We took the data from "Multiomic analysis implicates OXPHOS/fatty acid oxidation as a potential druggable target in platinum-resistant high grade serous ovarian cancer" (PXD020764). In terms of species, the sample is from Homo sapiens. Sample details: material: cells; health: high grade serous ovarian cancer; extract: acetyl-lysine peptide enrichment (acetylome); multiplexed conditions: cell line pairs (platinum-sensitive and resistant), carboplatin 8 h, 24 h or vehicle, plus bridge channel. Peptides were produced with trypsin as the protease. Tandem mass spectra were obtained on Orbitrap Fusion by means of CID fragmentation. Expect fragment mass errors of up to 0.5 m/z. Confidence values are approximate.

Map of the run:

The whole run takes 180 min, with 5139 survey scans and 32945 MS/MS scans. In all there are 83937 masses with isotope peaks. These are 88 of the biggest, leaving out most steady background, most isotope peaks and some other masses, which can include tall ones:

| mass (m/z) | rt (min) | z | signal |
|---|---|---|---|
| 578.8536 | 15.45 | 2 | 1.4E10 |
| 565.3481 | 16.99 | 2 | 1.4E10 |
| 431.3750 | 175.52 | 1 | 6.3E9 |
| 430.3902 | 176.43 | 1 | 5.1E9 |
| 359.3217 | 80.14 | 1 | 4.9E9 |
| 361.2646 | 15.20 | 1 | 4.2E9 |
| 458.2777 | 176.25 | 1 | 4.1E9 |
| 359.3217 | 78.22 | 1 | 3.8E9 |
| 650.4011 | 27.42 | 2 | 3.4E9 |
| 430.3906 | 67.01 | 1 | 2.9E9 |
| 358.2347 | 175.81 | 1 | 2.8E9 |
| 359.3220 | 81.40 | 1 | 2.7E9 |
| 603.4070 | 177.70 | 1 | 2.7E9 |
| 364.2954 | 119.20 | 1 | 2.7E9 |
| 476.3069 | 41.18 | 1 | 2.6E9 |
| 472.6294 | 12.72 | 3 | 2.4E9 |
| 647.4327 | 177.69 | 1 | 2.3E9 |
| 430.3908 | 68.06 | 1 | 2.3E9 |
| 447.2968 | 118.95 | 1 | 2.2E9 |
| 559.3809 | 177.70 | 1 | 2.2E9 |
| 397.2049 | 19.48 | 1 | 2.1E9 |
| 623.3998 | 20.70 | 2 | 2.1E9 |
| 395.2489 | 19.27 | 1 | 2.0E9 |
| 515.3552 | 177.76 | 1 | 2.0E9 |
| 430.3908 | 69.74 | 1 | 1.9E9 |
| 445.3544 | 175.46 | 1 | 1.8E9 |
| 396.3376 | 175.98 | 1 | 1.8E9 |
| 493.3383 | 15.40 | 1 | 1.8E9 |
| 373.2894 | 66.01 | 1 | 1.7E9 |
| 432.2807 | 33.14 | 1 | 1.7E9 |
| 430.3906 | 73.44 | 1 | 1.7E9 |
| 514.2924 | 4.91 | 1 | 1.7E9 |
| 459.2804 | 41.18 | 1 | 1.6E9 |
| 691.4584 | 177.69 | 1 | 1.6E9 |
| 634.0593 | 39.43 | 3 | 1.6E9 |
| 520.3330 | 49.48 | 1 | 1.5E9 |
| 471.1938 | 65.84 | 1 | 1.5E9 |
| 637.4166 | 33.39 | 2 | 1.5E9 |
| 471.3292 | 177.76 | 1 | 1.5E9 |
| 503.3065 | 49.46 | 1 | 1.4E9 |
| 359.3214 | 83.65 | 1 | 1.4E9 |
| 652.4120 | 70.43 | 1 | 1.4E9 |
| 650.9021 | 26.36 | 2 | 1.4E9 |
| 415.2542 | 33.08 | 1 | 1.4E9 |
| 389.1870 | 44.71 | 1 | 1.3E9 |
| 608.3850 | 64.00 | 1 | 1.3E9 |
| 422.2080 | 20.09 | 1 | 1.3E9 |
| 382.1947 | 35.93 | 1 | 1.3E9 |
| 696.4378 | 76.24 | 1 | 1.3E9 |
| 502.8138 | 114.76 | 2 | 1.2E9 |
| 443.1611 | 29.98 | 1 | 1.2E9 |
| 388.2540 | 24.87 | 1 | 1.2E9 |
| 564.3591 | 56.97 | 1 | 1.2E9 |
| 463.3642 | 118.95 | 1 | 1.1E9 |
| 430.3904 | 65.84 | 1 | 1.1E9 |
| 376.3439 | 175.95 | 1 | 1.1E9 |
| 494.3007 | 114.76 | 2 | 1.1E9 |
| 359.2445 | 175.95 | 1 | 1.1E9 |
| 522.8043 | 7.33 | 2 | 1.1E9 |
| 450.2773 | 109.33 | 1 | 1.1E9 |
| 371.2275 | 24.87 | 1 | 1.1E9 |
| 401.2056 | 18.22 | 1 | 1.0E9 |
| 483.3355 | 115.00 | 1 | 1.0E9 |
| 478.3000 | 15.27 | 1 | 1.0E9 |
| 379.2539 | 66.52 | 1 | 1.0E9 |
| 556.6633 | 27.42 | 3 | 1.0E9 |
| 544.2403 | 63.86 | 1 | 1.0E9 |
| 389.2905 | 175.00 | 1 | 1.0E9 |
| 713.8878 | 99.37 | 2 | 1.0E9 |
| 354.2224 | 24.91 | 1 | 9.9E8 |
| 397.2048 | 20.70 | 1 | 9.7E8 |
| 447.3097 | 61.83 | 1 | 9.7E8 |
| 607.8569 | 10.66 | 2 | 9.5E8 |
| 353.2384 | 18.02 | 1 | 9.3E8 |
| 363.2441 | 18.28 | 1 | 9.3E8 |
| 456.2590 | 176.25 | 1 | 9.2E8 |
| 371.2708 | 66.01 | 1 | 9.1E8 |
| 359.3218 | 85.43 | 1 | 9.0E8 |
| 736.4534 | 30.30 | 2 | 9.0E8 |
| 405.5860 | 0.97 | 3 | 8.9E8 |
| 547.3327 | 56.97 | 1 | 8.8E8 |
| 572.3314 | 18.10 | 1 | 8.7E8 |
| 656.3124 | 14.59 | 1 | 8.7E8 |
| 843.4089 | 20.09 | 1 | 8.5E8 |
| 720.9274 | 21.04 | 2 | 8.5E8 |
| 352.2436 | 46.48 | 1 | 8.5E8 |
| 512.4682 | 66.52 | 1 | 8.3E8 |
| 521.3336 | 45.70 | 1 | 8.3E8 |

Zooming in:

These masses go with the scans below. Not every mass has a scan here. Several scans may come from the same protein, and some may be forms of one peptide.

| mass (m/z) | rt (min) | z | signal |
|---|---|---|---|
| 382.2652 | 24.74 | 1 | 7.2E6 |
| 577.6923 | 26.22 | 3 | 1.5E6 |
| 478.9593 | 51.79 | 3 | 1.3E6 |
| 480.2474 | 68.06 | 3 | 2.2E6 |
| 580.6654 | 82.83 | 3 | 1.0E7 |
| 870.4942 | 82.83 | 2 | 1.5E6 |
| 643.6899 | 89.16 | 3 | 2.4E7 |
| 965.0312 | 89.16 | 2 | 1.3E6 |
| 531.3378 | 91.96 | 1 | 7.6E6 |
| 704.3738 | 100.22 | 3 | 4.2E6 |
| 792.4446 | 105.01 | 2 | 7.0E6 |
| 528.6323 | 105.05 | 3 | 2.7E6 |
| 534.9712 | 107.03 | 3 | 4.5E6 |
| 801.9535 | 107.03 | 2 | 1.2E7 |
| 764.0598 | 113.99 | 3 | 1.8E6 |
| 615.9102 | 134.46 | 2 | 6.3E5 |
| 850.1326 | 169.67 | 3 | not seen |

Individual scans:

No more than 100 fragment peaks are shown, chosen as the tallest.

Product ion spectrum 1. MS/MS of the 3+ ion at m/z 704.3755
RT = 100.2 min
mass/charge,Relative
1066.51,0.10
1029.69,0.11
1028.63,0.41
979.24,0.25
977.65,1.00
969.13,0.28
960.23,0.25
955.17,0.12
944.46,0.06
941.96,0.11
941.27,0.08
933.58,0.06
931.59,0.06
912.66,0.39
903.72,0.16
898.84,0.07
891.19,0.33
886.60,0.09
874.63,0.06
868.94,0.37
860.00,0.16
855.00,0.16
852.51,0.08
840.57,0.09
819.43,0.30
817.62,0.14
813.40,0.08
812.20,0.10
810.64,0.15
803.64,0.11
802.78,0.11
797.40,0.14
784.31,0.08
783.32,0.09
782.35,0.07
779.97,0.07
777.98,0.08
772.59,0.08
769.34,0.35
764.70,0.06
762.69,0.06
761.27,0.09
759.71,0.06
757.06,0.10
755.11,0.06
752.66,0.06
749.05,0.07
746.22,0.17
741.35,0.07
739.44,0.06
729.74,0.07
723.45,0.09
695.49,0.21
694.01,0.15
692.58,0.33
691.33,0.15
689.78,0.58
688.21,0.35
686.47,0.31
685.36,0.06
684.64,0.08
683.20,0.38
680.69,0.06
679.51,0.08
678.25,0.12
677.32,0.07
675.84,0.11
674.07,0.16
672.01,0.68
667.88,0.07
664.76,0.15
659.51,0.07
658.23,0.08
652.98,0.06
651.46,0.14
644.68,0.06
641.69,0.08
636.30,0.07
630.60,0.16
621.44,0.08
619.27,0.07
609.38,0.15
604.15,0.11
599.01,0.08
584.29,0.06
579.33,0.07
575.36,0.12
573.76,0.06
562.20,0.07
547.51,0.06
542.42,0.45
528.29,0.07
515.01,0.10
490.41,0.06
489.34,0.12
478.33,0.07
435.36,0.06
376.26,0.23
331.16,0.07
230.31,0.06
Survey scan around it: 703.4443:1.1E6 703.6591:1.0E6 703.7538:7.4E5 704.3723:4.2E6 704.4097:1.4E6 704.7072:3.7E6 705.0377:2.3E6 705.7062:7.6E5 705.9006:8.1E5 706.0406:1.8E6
Ion assignments:
575.36 → y(5)
688.21 → y(6)
874.63 → y(7)
931.59 → y(8)
1028.63 → y(9)
515.01 → y(9)^2
621.44 → y(11)^2
672.01 → y(12)^2
817.62 → y(14)^2
891.19 → y(15)^2
331.16 → b(1)
478.33 → b(2)
609.38 → b(3)
769.34 → b(4)
542.42 → b(7)^2
619.27 → b(9)^2
819.43 → b(12)^2
868.94 → b(13)^2
912.66 → b(14)^2
969.13 → b(15)^2
1066.51 → b(7)-NH3
860.00 → b(13)-H2O^2
960.23 → b(15)-H2O^2
1029.69 → y(9) iso1
Putative IDs:
  (+229.16)-TFMC(+57.02)TGRPGWLTVSLR (0.99)
Source protein: Delta(24)-sterol reductase (DHCR24, Q15392)

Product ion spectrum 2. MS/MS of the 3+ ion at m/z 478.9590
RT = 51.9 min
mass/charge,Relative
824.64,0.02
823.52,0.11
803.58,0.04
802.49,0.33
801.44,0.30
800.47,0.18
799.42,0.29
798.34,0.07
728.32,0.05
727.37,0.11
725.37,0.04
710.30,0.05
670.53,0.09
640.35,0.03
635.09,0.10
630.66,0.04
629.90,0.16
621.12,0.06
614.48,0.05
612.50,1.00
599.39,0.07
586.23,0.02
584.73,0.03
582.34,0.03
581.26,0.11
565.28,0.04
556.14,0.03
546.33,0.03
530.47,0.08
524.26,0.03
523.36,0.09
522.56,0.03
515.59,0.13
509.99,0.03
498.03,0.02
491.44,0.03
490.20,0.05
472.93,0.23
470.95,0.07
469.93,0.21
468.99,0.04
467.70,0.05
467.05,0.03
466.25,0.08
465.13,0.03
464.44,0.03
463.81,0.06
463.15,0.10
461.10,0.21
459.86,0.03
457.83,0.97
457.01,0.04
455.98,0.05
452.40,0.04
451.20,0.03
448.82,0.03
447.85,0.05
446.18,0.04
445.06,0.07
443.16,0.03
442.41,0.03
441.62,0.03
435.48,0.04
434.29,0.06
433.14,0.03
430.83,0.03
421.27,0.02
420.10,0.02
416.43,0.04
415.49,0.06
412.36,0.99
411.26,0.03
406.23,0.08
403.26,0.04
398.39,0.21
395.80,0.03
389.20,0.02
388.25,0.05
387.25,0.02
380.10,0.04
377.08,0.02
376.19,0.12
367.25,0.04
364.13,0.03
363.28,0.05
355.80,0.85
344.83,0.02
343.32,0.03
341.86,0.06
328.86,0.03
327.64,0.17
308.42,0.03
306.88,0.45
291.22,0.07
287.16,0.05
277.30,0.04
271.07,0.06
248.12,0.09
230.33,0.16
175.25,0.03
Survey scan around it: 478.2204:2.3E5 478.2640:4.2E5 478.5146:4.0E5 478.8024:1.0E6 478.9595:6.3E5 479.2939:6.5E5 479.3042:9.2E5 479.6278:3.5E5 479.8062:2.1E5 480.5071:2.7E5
Ion assignments:
515.59 → y(4)
612.50 → y(5)
306.88 → y(5)^2
343.32 → b(1)
581.26 → b(3)
355.80 → b(4)^2
823.52 → b(5)
412.36 → b(5)^2
461.10 → b(6)^2
582.34 → b(3) iso1
824.64 → b(5) iso1
Putative IDs:
  (+229.16)-LTHELPGIK(+42.01)R (0.98)
Source protein: Deoxynucleotidyltransferase terminal-interacting protein 1 (DNTTIP1, Q9H147)

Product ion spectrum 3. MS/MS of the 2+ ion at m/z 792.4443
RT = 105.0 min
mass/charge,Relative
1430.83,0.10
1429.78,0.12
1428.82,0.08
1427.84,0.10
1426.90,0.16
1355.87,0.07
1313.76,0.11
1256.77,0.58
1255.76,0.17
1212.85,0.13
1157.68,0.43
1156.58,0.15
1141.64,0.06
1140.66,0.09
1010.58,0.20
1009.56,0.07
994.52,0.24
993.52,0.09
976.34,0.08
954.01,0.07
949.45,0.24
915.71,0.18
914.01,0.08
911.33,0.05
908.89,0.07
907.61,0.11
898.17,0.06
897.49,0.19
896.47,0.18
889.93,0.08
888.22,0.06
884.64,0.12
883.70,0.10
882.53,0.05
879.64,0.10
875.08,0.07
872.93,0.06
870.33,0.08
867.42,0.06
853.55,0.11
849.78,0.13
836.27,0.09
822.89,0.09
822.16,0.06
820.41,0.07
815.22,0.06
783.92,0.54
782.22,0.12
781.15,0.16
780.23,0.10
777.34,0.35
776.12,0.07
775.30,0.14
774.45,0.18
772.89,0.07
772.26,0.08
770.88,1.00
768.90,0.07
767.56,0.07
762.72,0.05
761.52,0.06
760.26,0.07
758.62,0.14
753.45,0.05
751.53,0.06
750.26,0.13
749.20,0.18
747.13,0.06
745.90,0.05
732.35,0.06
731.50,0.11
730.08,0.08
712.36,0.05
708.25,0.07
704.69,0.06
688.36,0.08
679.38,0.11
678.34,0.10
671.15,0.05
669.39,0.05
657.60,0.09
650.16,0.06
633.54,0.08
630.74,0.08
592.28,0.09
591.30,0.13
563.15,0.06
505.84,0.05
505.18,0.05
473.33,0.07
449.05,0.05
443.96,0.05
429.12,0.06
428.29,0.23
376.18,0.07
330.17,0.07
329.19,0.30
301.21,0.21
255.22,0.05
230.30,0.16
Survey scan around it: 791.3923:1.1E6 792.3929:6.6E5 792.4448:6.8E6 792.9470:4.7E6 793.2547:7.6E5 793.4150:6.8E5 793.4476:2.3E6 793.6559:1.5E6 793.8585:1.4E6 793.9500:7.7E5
Ion assignments:
688.36 → y(6)
993.52 → y(9)
1156.58 → y(10)
1255.76 → y(11)
329.19 → b(1)
428.29 → b(2)
591.30 → b(3)
678.34 → b(4)
896.47 → b(6)
1009.56 → b(7)
1140.66 → b(8)
255.22 → y(2)-NH3
731.50 → b(5)-H2O
301.21 → a(1)
429.12 → b(2) iso1
1141.64 → b(8) iso1
Putative IDs:
  (+229.16)-VVYSAFLMATPR (0.99)
Source protein: 116 kDa U5 small nuclear ribonucleoprotein component (EFTUD2, Q15029)

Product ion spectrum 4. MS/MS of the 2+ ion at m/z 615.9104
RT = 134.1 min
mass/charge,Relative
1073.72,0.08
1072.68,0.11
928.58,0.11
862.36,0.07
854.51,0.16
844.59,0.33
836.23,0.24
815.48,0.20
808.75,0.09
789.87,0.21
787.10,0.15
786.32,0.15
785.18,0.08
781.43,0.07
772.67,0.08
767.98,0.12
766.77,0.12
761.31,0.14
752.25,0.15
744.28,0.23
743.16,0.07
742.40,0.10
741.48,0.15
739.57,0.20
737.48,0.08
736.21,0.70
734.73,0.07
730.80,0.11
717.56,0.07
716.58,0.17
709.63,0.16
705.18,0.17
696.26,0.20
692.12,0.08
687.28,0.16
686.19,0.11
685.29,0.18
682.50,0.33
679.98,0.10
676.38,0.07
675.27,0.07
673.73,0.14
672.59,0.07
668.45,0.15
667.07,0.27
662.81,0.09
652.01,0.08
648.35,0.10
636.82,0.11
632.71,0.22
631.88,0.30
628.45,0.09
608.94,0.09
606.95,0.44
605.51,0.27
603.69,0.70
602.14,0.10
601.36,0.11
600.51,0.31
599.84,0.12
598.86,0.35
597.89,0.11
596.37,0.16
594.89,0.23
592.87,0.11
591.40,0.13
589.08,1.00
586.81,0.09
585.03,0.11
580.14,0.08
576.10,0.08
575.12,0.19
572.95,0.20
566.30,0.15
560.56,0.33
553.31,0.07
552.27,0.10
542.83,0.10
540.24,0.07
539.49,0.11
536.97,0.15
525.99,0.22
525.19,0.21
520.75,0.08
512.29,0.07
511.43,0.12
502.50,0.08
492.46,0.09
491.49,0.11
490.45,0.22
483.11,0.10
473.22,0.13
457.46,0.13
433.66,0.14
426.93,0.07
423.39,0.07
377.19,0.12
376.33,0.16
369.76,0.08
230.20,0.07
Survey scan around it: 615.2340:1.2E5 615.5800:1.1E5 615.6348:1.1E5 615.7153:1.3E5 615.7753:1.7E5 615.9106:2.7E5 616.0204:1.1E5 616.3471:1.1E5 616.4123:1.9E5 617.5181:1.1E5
Ion assignments:
628.45 → y(5)
741.48 → y(6)
854.51 → y(7)
490.45 → b(2)
603.69 → b(3)
716.58 → b(4)
606.95 → precursor-H2O^2
717.56 → b(4) iso1
Putative IDs:
  (+229.16)-FLLLVLQR (0.90)
Source protein: E3 ubiquitin-protein ligase UBR1 (UBR1, Q8IWV7)

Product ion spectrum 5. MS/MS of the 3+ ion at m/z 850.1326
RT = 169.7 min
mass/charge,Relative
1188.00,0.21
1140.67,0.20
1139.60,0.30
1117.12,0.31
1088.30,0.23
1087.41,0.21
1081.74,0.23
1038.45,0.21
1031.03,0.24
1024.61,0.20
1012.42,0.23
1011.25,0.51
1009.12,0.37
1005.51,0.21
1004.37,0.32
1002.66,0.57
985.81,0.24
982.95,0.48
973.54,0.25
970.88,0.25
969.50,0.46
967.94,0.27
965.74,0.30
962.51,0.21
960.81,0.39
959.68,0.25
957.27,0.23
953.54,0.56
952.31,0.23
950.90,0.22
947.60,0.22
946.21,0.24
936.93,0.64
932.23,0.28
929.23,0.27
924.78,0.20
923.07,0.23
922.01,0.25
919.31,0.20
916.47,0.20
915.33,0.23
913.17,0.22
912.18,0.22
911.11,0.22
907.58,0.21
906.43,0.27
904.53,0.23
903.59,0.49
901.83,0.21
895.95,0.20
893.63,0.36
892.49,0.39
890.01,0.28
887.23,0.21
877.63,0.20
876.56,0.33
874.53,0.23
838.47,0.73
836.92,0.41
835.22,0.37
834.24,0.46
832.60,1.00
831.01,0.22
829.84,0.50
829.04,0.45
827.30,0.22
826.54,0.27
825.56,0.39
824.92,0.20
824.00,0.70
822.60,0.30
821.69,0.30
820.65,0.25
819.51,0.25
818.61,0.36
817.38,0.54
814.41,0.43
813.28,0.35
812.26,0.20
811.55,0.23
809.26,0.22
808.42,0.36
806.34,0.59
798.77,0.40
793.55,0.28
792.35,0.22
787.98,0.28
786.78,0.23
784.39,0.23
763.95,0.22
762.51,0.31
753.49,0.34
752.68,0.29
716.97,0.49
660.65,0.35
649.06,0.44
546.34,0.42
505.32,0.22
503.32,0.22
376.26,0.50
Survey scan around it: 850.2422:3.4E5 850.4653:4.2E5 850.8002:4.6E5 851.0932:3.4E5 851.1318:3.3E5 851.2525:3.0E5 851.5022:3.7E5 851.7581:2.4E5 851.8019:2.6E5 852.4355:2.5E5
Ion assignments:
753.49 → y(6)
953.54 → y(8)
1139.60 → y(9)
829.04 → y(13)^2
892.49 → b(6)
649.06 → b(9)^2
798.77 → b(11)^2
874.53 → b(6)-H2O
1140.67 → y(9) iso1
Putative IDs:
  (+229.16)-ALDISYLQYLWEAHTNILR (0.90)
Source protein: FHF complex subunit HOOK-interacting protein 1A (FHIP1A, Q05DH4)

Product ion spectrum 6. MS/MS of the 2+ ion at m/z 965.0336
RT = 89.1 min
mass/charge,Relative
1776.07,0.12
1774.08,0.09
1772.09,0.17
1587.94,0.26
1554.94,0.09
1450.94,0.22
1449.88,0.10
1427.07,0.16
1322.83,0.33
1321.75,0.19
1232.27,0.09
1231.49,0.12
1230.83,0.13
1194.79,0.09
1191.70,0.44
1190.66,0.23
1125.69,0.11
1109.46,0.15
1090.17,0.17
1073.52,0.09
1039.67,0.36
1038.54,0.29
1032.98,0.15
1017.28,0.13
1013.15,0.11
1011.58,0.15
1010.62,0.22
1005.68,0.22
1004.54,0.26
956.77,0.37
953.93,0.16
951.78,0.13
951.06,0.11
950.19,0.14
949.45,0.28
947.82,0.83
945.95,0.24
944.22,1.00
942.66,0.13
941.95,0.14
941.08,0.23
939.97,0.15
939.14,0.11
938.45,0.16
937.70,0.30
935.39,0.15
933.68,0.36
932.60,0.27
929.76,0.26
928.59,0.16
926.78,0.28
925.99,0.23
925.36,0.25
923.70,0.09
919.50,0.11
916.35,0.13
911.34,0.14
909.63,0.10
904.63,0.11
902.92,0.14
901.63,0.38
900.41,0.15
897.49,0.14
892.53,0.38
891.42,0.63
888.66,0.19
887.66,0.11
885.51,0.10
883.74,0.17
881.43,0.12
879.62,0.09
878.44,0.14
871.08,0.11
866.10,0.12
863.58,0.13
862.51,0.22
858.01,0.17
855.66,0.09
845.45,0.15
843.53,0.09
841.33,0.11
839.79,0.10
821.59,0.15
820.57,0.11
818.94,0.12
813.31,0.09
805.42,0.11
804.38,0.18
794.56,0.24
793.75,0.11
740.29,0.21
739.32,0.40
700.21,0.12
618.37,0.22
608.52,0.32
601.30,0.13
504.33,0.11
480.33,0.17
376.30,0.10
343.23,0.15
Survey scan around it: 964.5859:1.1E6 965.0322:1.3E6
Ion assignments:
376.30 → y(1)
504.33 → y(2)
618.37 → y(3)
804.38 → y(4)
891.42 → y(5)
1004.54 → y(6)
1190.66 → y(7)
1321.75 → y(8)
343.23 → b(1)
480.33 → b(2)
608.52 → b(3)
739.32 → b(4)
925.36 → b(5)
1038.54 → b(6)
1125.69 → b(7)
601.30 → y(3)-NH3
897.49 → a(5)
740.29 → b(4) iso1
805.42 → y(4) iso1
892.53 → y(5) iso1
Putative IDs:
  (+229.16)-LHQMWLSWNQK(+229.16) (0.99)
Source protein: Perilipin-3 (PLIN3, O60664)

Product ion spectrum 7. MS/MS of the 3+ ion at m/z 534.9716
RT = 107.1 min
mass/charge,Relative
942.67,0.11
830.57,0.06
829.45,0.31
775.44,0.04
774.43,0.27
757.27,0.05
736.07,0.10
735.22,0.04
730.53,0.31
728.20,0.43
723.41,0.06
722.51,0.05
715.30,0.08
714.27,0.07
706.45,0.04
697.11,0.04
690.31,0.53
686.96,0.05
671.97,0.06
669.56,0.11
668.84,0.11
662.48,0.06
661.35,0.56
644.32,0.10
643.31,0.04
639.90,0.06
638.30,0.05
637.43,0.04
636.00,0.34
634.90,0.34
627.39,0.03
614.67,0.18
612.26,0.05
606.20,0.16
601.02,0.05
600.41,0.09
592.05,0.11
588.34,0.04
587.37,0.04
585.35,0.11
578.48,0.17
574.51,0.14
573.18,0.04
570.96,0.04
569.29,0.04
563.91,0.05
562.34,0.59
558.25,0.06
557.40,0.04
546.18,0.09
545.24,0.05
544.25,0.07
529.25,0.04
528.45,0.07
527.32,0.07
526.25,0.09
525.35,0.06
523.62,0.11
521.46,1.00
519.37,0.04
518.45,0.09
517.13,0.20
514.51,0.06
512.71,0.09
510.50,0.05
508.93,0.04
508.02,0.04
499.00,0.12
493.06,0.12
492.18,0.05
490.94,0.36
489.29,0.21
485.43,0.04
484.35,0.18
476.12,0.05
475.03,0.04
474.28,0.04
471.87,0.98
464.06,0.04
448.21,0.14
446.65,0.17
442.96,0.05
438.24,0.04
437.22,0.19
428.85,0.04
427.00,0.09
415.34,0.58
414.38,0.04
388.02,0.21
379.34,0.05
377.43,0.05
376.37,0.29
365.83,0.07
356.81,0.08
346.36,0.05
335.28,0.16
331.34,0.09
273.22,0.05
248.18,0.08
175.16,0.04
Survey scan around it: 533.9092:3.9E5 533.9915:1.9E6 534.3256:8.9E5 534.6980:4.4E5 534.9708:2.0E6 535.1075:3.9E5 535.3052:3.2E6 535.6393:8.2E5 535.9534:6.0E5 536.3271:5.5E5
Ion assignments:
175.16 → y(1)
335.28 → y(2)
448.21 → y(3)
562.34 → y(4)
661.35 → y(5)
331.34 → y(5)^2
774.43 → y(6)
388.02 → y(6)^2
437.22 → y(7)^2
730.53 → b(4)
829.45 → b(5)
942.67 → b(6)
471.87 → b(6)^2
521.46 → b(7)^2
578.48 → b(8)^2
634.90 → b(9)^2
644.32 → y(5)-NH3
526.25 → b(3)-H2O
415.34 → b(5)^2 or a(2)
662.48 → y(5) iso1
775.44 → y(6) iso1
830.57 → b(5) iso1
Putative IDs:
  (+229.16)-NVTWVIVNLC(+57.02)R (0.99)
Source protein: Importin subunit alpha-4 (KPNA3, O00505)

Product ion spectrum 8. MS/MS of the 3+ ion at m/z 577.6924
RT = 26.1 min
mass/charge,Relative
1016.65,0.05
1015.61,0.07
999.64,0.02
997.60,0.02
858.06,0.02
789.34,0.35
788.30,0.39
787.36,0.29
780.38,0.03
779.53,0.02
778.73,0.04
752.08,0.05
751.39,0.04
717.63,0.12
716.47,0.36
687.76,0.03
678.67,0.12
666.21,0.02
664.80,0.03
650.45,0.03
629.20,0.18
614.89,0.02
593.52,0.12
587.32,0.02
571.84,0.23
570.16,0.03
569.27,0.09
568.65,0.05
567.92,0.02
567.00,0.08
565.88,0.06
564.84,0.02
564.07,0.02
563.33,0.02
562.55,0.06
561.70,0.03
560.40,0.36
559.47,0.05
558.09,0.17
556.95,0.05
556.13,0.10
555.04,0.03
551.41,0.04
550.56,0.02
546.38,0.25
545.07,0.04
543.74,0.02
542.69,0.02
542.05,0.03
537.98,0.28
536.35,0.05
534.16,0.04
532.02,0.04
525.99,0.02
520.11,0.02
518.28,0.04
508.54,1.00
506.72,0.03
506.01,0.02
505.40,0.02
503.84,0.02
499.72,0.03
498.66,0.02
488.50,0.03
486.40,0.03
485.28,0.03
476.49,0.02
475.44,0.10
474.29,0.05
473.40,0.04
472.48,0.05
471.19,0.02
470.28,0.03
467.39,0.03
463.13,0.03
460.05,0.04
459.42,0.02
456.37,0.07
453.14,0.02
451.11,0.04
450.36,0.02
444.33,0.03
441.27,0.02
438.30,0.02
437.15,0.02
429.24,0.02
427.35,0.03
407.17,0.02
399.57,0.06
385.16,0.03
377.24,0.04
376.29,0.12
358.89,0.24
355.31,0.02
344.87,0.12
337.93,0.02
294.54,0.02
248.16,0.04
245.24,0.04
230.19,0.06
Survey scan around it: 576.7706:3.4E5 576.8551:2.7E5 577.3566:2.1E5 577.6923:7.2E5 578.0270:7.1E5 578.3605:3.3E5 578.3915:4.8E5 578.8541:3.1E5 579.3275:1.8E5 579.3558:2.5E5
Ion assignments:
376.29 → y(1)
475.44 → y(2)
546.38 → y(3)
593.52 → b(6)^2
629.20 → b(7)^2
678.67 → b(8)^2
559.47 → a(1)
358.89 → y(4)^2 or b(2)^2
508.54 → y(7)^2 or b(5)^2
716.47 → y(4) or b(2)
571.84 → precursor-H2O^3
377.24 → y(1) iso1
476.49 → y(2) iso1
Putative IDs:
  (+229.16)-K(+229.16)EPSDK(+42.01)AVK(+229.16) (0.99)
Source protein: Matrin-3 (MATR3, P43243)

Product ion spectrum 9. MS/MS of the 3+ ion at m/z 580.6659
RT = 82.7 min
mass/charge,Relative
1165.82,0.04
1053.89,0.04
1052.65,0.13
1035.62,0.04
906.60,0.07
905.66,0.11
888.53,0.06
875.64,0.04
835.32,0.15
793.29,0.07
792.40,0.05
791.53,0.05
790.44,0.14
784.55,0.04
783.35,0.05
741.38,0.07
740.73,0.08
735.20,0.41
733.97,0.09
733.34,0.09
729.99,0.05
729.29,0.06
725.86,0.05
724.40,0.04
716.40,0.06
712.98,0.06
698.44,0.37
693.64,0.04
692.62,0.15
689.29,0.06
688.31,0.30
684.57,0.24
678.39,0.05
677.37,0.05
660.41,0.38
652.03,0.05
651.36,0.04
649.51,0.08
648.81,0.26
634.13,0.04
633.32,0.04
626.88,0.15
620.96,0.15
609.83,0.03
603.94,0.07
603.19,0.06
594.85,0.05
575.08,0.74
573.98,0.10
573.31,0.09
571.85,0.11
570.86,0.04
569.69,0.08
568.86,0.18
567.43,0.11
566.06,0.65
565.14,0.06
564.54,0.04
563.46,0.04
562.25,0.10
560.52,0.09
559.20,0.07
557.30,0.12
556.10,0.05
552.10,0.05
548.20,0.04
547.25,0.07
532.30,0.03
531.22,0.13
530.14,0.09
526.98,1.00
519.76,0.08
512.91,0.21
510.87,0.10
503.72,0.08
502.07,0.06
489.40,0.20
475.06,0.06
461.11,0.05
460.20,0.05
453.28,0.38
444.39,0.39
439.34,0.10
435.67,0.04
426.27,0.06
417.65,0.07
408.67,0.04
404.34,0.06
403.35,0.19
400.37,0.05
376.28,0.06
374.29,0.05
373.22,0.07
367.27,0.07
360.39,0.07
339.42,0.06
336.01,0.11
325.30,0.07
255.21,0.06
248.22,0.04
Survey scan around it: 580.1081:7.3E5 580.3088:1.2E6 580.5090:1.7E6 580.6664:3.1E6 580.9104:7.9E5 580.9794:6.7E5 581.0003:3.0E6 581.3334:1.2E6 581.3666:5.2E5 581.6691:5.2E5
Against scan 3, the neutral mass is about 156.10 Da heavier. Shared peaks include scan 3's y(6). Moved by the same mass: scan 3's b(6) to 1052.65 (b(7) here), b(7) to 1165.82 (b(8) here).
Ion assignments:
373.22 → y(3)
444.39 → y(4)
688.31 → y(6)
835.32 → y(7)
905.66 → b(6)
453.28 → b(6)^2
1052.65 → b(7)
526.98 → b(7)^2
1165.82 → b(8)
648.81 → b(9)^2
684.57 → b(10)^2
735.20 → b(11)^2
426.27 → y(4)-H2O
557.30 → y(5)-H2O
567.43 → b(3)-NH3
689.29 → y(6) iso1
Putative IDs:
  (+229.16)-RVVYSAFLMATPR (0.99)
Source protein: 116 kDa U5 small nuclear ribonucleoprotein component (EFTUD2, Q15029)

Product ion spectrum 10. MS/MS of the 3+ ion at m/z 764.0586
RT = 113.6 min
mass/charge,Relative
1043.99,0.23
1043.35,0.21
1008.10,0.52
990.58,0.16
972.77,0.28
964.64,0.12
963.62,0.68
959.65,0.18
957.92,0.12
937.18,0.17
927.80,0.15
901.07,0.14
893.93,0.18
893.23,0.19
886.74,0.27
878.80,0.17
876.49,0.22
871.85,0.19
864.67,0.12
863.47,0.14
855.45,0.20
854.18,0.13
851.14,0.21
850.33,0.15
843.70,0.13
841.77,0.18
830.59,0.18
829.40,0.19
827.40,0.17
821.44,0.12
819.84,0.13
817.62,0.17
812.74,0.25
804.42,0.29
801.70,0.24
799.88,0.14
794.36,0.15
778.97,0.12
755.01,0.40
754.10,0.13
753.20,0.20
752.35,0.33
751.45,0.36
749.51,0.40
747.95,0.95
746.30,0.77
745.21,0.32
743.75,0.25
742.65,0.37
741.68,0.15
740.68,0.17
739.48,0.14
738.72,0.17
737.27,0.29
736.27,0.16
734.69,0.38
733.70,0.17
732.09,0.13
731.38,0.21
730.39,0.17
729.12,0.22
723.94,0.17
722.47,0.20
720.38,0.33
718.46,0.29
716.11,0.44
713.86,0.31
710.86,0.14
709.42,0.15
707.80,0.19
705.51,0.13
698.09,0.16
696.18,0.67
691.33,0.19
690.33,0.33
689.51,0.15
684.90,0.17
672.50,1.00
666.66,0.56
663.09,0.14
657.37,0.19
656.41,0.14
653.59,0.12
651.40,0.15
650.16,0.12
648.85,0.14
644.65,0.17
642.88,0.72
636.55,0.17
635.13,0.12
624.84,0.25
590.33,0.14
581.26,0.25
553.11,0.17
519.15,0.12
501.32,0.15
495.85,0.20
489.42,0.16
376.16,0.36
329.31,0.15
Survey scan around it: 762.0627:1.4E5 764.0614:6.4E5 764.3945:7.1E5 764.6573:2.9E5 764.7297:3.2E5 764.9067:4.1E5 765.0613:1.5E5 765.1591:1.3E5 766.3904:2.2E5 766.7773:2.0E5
Ion assignments:
519.15 → y(6)
590.33 → y(7)
804.42 → b(5)
990.58 → b(6)
653.59 → b(10)^2
794.36 → b(13)^2
851.14 → b(14)^2
886.74 → b(15)^2
937.18 → b(16)^2
972.77 → b(17)^2
1008.10 → b(18)^2
Putative IDs:
  (+229.16)-SGK(+42.01)FLWNGSGPQGLATAAADA (0.99)
Source protein: ETS translocation variant 3 (ETV3, P41162)

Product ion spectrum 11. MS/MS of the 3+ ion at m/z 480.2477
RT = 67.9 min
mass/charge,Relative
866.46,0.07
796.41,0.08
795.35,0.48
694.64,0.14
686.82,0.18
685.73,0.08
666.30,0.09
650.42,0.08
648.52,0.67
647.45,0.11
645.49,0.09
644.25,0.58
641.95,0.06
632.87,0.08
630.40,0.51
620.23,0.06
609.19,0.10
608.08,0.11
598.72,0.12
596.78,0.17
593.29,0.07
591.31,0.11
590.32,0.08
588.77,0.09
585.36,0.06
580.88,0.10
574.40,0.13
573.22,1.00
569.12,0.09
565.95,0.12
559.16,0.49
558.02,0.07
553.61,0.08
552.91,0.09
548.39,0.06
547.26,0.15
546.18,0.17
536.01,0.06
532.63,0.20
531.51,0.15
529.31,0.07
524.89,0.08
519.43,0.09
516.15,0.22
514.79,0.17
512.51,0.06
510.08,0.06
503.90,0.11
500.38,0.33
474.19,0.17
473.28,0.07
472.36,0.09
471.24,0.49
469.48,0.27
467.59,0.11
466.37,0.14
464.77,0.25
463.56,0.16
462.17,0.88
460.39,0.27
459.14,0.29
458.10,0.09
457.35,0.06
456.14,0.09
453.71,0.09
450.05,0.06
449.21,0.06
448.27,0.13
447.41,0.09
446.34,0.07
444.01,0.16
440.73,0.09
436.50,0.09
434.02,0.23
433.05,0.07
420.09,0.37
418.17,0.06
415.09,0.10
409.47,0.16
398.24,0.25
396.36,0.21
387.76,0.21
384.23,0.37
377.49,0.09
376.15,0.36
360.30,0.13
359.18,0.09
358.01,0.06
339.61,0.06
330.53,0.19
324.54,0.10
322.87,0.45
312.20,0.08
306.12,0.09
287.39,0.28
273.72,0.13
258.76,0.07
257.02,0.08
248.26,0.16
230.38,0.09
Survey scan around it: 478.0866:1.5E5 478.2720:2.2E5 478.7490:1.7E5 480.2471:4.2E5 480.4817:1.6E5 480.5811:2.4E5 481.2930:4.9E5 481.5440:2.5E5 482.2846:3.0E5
Ion assignments:
312.20 → y(2)
459.14 → y(3)
516.15 → y(4)
573.22 → y(5)
644.25 → y(6)
322.87 → y(6)^2
396.36 → y(7)^2
795.35 → b(4)
866.46 → b(5)
632.87 → b(9)^2
620.23 → a(3)
462.17 → b(2) or b(6)^2
574.40 → y(5) iso1
796.41 → b(4) iso1
Putative IDs:
  (+229.16)-TMWFAGGFHR (0.99)
Source protein: Lysophosphatidylcholine acyltransferase 1 (LPCAT1, Q8NF37)

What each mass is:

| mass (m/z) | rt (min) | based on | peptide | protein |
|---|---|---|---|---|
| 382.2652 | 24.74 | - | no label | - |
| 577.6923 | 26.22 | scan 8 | (+229.16)-K(+229.16)EPSDK(+42.01)AVK(+229.16) | MATR3 |
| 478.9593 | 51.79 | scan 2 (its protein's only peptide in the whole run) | (+229.16)-LTHELPGIK(+42.01)R | DNTTIP1 (rests on one peptide) |
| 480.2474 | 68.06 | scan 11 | (+229.16)-TMWFAGGFHR | LPCAT1 |
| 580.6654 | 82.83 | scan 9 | (+229.16)-RVVYSAFLMATPR | EFTUD2 |
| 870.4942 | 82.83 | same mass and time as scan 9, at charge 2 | (+229.16)-RVVYSAFLMATPR | EFTUD2 |
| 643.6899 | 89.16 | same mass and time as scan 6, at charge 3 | (+229.16)-LHQMWLSWNQK(+229.16) | PLIN3 |
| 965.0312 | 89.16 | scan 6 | (+229.16)-LHQMWLSWNQK(+229.16) | PLIN3 |
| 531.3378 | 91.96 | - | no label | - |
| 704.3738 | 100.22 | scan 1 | (+229.16)-TFMC(+57.02)TGRPGWLTVSLR | DHCR24 |
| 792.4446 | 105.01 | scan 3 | (+229.16)-VVYSAFLMATPR | EFTUD2 |
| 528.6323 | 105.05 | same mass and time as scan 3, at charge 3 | (+229.16)-VVYSAFLMATPR | EFTUD2 |
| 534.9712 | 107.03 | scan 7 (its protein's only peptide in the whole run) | (+229.16)-NVTWVIVNLC(+57.02)R | KPNA3 (rests on one peptide) |
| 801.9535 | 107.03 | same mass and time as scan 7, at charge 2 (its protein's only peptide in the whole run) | (+229.16)-NVTWVIVNLC(+57.02)R | KPNA3 (rests on one peptide) |
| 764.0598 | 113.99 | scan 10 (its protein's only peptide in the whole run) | (+229.16)-SGK(+42.01)FLWNGSGPQGLATAAADA | ETV3 (rests on one peptide) |
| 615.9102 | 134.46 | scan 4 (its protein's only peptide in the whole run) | (+229.16)-FLLLVLQR | UBR1 (rests on one peptide) |
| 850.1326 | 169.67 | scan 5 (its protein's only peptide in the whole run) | (+229.16)-ALDISYLQYLWEAHTNILR | FHIP1A (rests on one peptide) |

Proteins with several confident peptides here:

- Scans 3 and 9: 2 peptides of 116 kDa U5 small nuclear ribonucleoprotein component (EFTUD2, Q15029). These scans cover residues 814-826 of its 972 residues.